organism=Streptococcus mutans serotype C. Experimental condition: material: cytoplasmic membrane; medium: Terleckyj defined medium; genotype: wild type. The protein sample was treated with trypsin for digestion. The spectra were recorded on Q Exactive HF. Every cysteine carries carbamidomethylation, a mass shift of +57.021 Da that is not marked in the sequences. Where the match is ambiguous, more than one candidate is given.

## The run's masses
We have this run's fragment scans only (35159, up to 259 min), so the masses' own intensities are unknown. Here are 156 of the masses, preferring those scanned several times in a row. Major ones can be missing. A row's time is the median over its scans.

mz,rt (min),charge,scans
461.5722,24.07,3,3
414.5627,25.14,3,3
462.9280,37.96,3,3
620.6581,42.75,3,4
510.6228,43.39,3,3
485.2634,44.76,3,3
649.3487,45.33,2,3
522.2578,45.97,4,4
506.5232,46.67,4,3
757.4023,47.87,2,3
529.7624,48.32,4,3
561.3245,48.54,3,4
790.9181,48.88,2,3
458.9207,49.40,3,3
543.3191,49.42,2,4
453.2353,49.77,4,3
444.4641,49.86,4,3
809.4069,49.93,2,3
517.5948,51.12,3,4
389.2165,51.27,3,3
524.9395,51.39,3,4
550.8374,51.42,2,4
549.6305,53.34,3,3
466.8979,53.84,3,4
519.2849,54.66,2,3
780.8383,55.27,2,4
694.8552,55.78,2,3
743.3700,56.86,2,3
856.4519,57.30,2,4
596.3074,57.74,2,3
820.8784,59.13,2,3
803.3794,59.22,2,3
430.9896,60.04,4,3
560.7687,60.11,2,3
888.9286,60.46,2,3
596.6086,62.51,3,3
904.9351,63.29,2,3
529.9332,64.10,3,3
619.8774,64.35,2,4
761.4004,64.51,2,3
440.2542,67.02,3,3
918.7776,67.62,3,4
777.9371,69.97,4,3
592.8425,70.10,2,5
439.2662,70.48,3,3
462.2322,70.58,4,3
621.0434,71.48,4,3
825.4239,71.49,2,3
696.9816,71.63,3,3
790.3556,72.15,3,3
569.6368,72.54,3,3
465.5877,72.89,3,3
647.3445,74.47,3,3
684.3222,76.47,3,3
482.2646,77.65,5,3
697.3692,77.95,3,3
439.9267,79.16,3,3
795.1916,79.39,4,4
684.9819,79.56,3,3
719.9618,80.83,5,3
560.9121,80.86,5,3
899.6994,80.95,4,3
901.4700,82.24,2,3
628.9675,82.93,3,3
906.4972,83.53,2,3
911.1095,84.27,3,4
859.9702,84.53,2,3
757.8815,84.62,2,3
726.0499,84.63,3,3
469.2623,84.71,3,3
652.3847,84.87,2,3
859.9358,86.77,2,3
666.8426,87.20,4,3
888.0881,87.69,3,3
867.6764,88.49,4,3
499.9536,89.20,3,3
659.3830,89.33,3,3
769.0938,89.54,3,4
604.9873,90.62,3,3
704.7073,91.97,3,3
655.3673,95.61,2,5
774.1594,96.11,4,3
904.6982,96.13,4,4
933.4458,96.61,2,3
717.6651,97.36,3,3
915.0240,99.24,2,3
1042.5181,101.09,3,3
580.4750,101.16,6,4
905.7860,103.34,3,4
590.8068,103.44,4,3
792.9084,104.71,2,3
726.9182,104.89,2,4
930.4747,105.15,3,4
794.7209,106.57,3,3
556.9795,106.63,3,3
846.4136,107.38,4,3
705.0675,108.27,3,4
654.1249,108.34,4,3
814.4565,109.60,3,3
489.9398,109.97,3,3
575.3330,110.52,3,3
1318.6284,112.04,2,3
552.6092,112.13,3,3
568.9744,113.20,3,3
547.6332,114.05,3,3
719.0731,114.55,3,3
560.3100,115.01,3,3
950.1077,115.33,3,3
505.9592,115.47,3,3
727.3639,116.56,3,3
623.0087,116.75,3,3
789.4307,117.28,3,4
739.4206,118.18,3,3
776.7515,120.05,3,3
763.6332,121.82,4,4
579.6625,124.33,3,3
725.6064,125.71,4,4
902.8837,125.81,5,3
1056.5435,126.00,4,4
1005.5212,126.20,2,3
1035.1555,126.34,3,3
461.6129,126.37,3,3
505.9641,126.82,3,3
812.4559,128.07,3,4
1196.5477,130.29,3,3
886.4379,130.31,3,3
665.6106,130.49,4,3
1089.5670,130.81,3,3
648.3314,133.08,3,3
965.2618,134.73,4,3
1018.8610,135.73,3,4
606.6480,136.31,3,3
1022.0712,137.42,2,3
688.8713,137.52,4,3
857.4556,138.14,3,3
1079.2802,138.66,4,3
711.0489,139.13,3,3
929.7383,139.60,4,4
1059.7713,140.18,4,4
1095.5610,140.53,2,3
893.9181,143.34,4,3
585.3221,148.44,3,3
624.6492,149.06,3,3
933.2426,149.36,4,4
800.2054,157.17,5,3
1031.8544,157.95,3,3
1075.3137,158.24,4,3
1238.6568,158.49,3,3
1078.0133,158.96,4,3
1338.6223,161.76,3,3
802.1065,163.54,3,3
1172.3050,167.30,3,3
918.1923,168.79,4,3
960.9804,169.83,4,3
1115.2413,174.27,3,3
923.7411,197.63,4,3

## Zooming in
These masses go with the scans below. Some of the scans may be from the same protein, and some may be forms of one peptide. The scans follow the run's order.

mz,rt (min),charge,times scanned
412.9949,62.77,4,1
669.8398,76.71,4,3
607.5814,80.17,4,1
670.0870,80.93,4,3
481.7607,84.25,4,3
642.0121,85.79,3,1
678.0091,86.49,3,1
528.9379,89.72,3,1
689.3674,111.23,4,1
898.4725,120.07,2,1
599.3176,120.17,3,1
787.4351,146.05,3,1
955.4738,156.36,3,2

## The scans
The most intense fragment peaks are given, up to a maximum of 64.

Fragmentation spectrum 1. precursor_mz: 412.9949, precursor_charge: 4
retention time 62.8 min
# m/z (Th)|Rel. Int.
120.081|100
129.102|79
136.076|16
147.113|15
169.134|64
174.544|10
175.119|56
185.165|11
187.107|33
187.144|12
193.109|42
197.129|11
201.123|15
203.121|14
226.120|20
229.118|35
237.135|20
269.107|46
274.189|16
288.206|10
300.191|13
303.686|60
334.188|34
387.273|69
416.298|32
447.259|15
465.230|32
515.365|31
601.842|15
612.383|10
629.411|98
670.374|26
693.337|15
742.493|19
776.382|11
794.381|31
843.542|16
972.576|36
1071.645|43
Leading candidate: IPVHMVETINKLVR
Probability correct: 0.99
Peak identities: y5 629.411; y3 387.273; y1 175.119; y9 1071.645; y8 972.576; int PVH 334.188; int PVHM 465.230; y4 515.365; y11²⁺ 670.374; y6 742.493; y2 274.189; y7 843.542; y10²⁺ 601.842; y11³⁺ 447.259; int PVHMVE 693.337; y5-NH3 612.383

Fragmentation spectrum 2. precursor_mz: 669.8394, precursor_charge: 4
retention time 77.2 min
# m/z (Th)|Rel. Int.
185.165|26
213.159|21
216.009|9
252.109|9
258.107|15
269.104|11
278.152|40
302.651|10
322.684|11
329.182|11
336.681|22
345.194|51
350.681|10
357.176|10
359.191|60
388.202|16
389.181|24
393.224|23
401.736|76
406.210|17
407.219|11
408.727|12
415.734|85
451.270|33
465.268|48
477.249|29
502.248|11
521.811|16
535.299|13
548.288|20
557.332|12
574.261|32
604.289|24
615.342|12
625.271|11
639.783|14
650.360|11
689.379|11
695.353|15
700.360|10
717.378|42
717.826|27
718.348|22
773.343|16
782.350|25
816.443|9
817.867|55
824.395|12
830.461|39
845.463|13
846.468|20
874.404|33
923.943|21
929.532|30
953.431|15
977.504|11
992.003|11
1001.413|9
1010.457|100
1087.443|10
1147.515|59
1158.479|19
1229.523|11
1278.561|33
Leading candidate: SKNHHLIVLAEGVMHGEEFAAQMK
Probability correct: 0.99
Peak identities: y9 1010.457; b7²⁺ 415.734; b6²⁺ 359.191; y10 1147.515; y15²⁺ 817.867; b8²⁺ 465.268; b6 717.378; y2 278.152; b7 830.461; y11 1278.561; y16²⁺ 874.404; y10²⁺ 574.261; b8 929.532; y4 477.249; y13²⁺ 717.826; int IV-CO 185.165; y14²⁺ 782.350; b5 604.289; y3-NH3 389.181; y17²⁺ 923.943; int IV 213.159; y5 548.288; y3 406.210; y3-H2O 388.202; b9²⁺ 521.811; y14-H2O²⁺ 773.343; y6 695.353; int AEG 258.107; y8 953.431; y11²⁺ 639.783; b10²⁺ 557.332; y7 824.395; int MH 269.104; int NHHL 502.248; b12²⁺ 650.360; b7-NH3²⁺ 407.219; a6 689.379; b6-NH3²⁺ 350.681; b5²⁺ 302.651; int AEGV 357.176; int NH 252.109

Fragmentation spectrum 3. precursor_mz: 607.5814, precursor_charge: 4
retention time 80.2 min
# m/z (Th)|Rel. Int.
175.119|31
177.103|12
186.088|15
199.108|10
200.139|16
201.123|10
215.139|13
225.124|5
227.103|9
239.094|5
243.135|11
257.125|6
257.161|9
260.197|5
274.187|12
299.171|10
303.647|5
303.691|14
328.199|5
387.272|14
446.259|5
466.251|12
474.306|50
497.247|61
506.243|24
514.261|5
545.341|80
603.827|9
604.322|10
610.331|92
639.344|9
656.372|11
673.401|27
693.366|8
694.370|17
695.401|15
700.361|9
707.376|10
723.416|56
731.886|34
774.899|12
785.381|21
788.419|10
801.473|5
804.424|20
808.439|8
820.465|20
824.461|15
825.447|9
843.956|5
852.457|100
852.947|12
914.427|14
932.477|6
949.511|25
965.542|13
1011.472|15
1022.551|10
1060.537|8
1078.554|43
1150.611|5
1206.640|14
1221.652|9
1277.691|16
Leading candidate: RPQDLIELGQAKEEFQASLVR
Probability correct: 0.99
Peak identities: b7 852.457; b5 610.331; y5 545.341; b4 497.247; b6 723.416; y4 474.306; y9 1078.554; y13²⁺ 731.886; y1 175.119; y6 673.401; y8 949.511; b14²⁺ 804.424; y7 820.465; y12-H2O²⁺ 694.370; int AK 200.139; y11 1277.691; int GQ 186.088; a7 824.461; y3 387.272; y10 1206.640; int IE-CO 215.139; b8 965.542; y8-H2O²⁺ 466.251; y15²⁺ 852.947; y2 274.187; y6-NH3 656.372; int IE 243.135; int SL 201.123; int LGQ 299.171; b11 1221.652; y10²⁺ 603.827; y2-NH3 257.161; y11²⁺ 639.344; y9-H2O 1060.537; int GQA 257.125; y8-NH3 932.477; y6-H2O²⁺ 328.199; b10 1150.611; int IE-H2O 225.124

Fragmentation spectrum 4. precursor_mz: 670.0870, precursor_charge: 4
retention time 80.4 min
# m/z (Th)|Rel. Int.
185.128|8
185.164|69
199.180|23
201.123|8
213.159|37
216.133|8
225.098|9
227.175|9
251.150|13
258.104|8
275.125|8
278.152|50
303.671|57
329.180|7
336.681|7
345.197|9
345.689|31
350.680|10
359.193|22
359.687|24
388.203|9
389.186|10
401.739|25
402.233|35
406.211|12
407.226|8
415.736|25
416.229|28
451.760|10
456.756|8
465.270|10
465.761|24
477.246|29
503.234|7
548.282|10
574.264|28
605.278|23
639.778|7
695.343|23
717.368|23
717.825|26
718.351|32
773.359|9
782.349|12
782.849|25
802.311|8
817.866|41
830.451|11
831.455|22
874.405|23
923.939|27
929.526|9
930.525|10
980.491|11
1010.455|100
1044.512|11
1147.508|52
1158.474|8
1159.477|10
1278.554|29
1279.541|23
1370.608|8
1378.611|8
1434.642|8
Relative to scan 2, this peptide measures about 0.99 Da heavier. Recurring here: scan 2's y10²⁺, y11, y11²⁺, y13²⁺, y14²⁺, y15²⁺, y16²⁺ and y17²⁺. Shifted by that mass, divided by the ion's charge: that scan's b5 to 605.278, b6 to 718.351, b6²⁺ to 359.687, b7 to 831.455, b7²⁺ to 416.229.
Leading candidate: SKN(deam)HHLIVLAEGVMHGEEFAAQMK
Probability correct: 0.85
Close rivals: SKNHHLIVLAEGVMHGEEFAAQMK as its M+1 isotope, probability 0.10
The 1 Da shift has two readings: isotope or deamidation.
Peak identities (top candidate): y9 1010.455; int IV-CO 185.164; y10 1147.508; y2 278.152; y15²⁺ 817.866; int IV 213.159; b6 718.351; y11 1278.554; y4 477.246; y10²⁺ 574.264; b7²⁺ 416.229; y17²⁺ 923.939; y13²⁺ 717.825; b6²⁺ 359.687; b8²⁺ 465.761; y6 695.343; y16²⁺ 874.405; int LI-CO 199.180; b5 605.278; b7 831.455; int HL 251.150; y14²⁺ 782.349; y3 406.211; y18²⁺ 980.491; y3-NH3 389.186; b6-H2O²⁺ 350.680; b8 930.525; y5 548.282; int LI 227.175; y13 1434.642; int LA 185.128; b8-H2O²⁺ 456.756; b7-H2O²⁺ 407.226; b2 216.133; int HH 275.125; y11²⁺ 639.778; int N(deam)HHL 503.234

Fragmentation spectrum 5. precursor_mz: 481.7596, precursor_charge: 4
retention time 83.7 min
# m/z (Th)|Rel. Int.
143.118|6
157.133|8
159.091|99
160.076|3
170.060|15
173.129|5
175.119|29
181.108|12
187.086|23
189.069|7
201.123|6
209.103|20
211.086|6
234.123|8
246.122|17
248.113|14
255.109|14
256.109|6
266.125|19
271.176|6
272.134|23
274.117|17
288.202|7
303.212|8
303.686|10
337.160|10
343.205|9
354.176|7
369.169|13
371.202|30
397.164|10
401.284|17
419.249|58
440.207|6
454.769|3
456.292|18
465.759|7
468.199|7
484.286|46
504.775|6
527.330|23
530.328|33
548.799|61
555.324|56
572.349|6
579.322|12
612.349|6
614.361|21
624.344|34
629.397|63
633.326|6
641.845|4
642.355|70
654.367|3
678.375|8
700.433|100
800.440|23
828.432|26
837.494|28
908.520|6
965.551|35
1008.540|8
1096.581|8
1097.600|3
Leading candidate: DRVIASWMGAHAVELLR
Probability correct: 0.99
Peak identities: y6 700.433; immonium W 159.091; b6 642.355; y5 629.397; y10²⁺ 548.799; y7²⁺ 419.249; b5 555.324; b4 484.286; y9 965.551; b6-H2O 624.344; y4 530.328; b3 371.202; y1 175.119; y7 837.494; b7 828.432; a7 800.440; b2 272.134; a5 527.330; a6 614.361; int AH 209.103; int GAH 266.125; a4 456.292; y3 401.284; int SW-CO 246.122; int SW 274.117; b2-NH3 255.109; int AH-CO 181.108; int GAHA 337.160; int MGAH 397.164; a3 343.205; y10 1096.581; int MG 189.069; b3-NH3 354.176; y2 288.202; y8 908.520; y2-NH3 271.176; int SW-H2O 256.109; y11-NH3²⁺ 633.326; y11²⁺ 641.845; y8²⁺ 454.769

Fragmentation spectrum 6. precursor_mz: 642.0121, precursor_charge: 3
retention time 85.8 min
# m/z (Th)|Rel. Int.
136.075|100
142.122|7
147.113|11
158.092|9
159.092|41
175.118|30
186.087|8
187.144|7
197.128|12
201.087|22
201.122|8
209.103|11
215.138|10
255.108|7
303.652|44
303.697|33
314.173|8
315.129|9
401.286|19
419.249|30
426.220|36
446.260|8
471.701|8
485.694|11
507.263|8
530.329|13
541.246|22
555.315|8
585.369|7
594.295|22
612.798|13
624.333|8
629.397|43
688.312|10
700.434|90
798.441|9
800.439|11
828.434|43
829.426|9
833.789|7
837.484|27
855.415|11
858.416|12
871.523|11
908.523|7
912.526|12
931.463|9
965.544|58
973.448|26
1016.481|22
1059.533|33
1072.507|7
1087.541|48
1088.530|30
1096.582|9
Same neutral mass as scan 5, at another charge, but 2 min later. The peaks in common include scan 5's y4, y5, y6, y7, y7²⁺, y8, y9 and y10.
Leading candidate: DRVIASWMGAHAVELLR
Probability correct: 0.99
Peak identities: y6 700.434; y9 965.544; b10 1087.541; y5 629.397; b7 828.434; immonium W 159.092; a10 1059.533; y1 175.118; y7²⁺ 419.249; y7 837.484; b9 1016.481; y3 401.286; y4 530.329; b11²⁺ 612.798; int AH 209.103; a7 800.439; y10 1096.582; y1-NH3 158.092; y8-NH3²⁺ 446.260; b5 555.315; y8 908.523; b2-NH3 255.108

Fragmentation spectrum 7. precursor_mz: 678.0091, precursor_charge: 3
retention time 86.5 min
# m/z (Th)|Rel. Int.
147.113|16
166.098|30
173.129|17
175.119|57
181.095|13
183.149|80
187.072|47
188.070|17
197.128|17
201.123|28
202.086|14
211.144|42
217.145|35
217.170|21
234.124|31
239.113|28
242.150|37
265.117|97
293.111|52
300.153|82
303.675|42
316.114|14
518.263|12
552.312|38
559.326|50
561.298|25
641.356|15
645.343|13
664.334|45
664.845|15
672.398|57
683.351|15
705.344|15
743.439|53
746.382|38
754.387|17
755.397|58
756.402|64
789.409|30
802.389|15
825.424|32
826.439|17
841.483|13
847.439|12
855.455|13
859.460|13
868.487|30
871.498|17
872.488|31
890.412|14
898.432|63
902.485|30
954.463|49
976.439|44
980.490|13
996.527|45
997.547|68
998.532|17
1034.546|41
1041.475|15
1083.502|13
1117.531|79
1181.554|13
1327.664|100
Leading candidate: YEGEILPIYEAAMNYKK
Probability correct: 0.99
Peak identities: y11 1327.664; a2 265.117; int GEI 300.153; y9 1117.531; b2 293.111; y8 954.463; y11²⁺ 664.334; y4 552.312; y7 825.424; y6 754.387; y1 147.113; b7 802.389; b6 705.344; y5 683.351; int EGE 316.114

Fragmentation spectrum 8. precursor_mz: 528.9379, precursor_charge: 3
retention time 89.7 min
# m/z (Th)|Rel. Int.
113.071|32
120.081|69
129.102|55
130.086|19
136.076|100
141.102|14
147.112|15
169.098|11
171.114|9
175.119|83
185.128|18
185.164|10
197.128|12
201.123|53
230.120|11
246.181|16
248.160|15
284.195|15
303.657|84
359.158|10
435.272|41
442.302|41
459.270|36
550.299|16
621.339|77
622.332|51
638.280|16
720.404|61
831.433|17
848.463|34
Leading candidate: TSSTFNVQVADFIR
Probability correct: 0.99
Peak identities: y1 175.119; y5 621.339; immonium F 120.081; y6 720.404; y3 435.272; y7 848.463; y7-NH3 831.433; b6 638.280; y4 550.299; b4-H2O 359.158; int VA 171.114

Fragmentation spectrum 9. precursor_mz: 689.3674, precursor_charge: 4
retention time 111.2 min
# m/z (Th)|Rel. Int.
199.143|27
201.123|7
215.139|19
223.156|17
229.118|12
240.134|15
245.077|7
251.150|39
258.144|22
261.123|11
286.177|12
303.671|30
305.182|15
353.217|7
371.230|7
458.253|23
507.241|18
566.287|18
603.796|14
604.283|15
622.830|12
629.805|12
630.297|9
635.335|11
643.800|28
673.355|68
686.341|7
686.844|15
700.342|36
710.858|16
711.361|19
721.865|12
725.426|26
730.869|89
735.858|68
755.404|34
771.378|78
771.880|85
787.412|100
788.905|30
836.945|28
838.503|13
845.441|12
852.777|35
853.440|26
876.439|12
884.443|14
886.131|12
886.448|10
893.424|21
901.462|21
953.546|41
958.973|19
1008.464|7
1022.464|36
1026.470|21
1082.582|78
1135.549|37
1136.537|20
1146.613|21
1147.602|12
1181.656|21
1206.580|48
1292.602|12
Leading candidate: VVLREQLDEVLDTLTDREENVLR
Probability correct: 0.90
Peak identities: y13²⁺ 787.412; y12²⁺ 730.869; b9 1082.582; y11²⁺ 673.355; b8 953.546; y19-NH3²⁺ 1135.549; y21³⁺ 852.777; y14²⁺ 836.945; b2 199.143; b6 725.426; y7²⁺ 458.253; y15²⁺ 901.462; b10 1181.656; y16²⁺ 958.973; int TL 215.139; y9²⁺ 566.287; b7 838.503; y10²⁺ 622.830; int LD 229.118; y12-H2O²⁺ 721.865; int LD-CO 201.123; int DE 245.077

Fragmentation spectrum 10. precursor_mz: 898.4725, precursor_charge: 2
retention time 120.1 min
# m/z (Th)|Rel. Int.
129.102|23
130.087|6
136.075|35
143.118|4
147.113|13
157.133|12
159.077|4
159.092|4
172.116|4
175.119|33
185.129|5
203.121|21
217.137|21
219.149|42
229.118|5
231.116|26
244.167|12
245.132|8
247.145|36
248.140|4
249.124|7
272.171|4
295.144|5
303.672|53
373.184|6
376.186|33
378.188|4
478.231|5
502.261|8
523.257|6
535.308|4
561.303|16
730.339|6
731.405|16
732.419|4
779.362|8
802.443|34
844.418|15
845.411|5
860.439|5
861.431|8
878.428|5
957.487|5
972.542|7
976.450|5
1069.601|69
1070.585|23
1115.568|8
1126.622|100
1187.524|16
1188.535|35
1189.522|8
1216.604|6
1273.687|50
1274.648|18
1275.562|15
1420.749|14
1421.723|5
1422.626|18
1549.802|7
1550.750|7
Leading candidate: FVEFFGPGLAGLSLADR
Probability correct: 0.99
Peak identities: y12 1126.622; y11 1069.601; y13 1273.687; a2 219.149; b2 247.145; y8 802.443; b3 376.186; y1 175.119; y7 731.405; y5 561.303; y14 1420.749; int LA-CO 157.133; y15 1549.802; y10 972.542; b4 523.257; int VE 229.118; int LA 185.129; int FF 295.144; y11²⁺ 535.308

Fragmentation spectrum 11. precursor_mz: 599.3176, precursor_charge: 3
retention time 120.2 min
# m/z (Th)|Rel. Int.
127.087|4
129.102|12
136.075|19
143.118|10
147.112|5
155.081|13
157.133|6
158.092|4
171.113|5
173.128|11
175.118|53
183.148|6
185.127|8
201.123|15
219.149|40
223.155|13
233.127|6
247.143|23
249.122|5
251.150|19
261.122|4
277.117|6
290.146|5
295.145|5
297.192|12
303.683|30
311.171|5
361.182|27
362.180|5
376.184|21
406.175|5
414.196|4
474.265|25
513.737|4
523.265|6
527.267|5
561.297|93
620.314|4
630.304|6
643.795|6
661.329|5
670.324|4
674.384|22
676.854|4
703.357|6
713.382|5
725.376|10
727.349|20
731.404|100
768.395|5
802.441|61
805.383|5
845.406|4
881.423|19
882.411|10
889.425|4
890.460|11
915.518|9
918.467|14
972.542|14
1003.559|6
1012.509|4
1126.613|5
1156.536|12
Same neutral mass as scan 10, in a different charge state and at about the same time. Shared peaks include that scan's b2, b3, y1, y5, y7, y8, y10 and y12.
Leading candidate: FVEFFGPGLAGLSLADR
Probability correct: 0.99
Peak identities: y7 731.404; y5 561.297; y8 802.441; y1 175.118; a2 219.149; y3 361.182; y4 474.265; b2 247.143; y6 674.384; b3 376.184; b6 727.349; b8 881.423; int LS 201.123; y10 972.542; int GP 155.081; int LS-CO 173.128; int GL-CO 143.118; y9 915.518; int LA 185.127; int LA-CO 157.133; int EF 277.117; int GL 171.113; y7-H2O 713.382; int EF-CO 249.122; y12 1126.613; int FF 295.145; y2 290.146; b5 670.324; y1-NH3 158.092; int GP-CO 127.087

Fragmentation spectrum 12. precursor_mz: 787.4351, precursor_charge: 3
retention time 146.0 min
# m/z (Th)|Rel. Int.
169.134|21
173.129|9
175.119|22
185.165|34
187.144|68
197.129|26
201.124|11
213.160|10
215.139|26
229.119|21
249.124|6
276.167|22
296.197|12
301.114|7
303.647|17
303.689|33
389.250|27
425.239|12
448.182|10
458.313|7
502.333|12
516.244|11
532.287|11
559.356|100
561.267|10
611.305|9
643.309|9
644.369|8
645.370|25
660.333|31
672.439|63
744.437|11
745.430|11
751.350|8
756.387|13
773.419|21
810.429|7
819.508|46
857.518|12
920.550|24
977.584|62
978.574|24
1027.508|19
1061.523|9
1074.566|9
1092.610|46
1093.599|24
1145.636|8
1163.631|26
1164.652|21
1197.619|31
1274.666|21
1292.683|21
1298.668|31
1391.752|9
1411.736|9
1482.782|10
Leading candidate: LVDANFLPVVEADGTFLGIITR
Probability correct: 0.99
Peak identities: y5 559.356; int IT-CO 187.144; y6 672.439; y9 977.584; y10 1092.610; y7 819.508; a2 185.165; b6 660.333; y3 389.250; int PV 197.129; y11 1163.631; int IT 215.139; y8 920.550; y1 175.119; y2 276.167; y12 1292.683; int VE 229.119; int PV-CO 169.134; y12-H2O 1274.666; b7 773.419; b7-NH3 756.387; int PVV 296.197; y4 502.333; int PVVE 425.239; int VE-CO 201.124; b2 213.160; int DANF 448.182; y20²⁺ 1074.566; b6-NH3 643.309; int PVVEAD 611.305; y13 1391.752; y11-H2O 1145.636; int DAN 301.114; int TF 249.124

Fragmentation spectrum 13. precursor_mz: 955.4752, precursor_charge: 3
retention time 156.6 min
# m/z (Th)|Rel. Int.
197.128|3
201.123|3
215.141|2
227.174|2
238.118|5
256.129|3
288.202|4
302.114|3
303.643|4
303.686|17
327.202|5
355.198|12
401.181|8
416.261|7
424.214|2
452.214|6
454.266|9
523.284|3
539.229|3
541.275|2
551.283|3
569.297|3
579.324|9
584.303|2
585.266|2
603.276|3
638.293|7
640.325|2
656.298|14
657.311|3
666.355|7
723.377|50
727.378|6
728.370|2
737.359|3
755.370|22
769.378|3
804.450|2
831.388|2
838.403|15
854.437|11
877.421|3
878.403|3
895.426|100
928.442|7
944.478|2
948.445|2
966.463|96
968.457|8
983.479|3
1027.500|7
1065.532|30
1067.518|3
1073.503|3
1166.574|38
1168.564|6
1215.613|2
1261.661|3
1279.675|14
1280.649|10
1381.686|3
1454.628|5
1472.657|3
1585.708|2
Leading candidate: unidentified

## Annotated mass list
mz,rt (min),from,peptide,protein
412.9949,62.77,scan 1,IPVHMVETINKLVR,sigA
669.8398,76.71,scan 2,SKNHHLIVLAEGVMHGEEFAAQMK,pfkA
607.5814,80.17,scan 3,RPQDLIELGQAKEEFQASLVR,acn
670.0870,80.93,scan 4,SKN(deam)HHLIVLAEGVMHGEEFAAQMK,pfkA
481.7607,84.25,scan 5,DRVIASWMGAHAVELLR,pfkA
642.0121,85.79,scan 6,DRVIASWMGAHAVELLR,pfkA
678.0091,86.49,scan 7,YEGEILPIYEAAMNYKK,acn
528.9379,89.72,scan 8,TSSTFNVQVADFIR,sigA
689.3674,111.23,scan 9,VVLREQLDEVLDTLTDREENVLR,sigA
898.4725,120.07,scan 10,FVEFFGPGLAGLSLADR,acn
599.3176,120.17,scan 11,FVEFFGPGLAGLSLADR,acn
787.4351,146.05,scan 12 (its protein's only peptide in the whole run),LVDANFLPVVEADGTFLGIITR,CBS domain-containing protein (A0AAX1K2S9) (rests on one peptide)
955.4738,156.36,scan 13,unlabelled,-

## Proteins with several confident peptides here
- Scans 1, 8 and 9: 3 peptides of RNA polymerase sigma factor SigA (sigA, O33662). These scans cover residues 8-21, 210-223 and 296-318 of its 371 residues.
- Scans 2, 4, 5 and 6: 2 peptides of ATP-dependent 6-phosphofructokinase (pfkA, Q8DTX6). These scans cover residues 213-236 and 262-278 of its 337 residues.
- Scans 3, 7, 10 and 11: 3 peptides of Aconitate hydratase A (acn, Q59938). These scans cover residues 275-291, 370-390 and 739-755 of its 888 residues.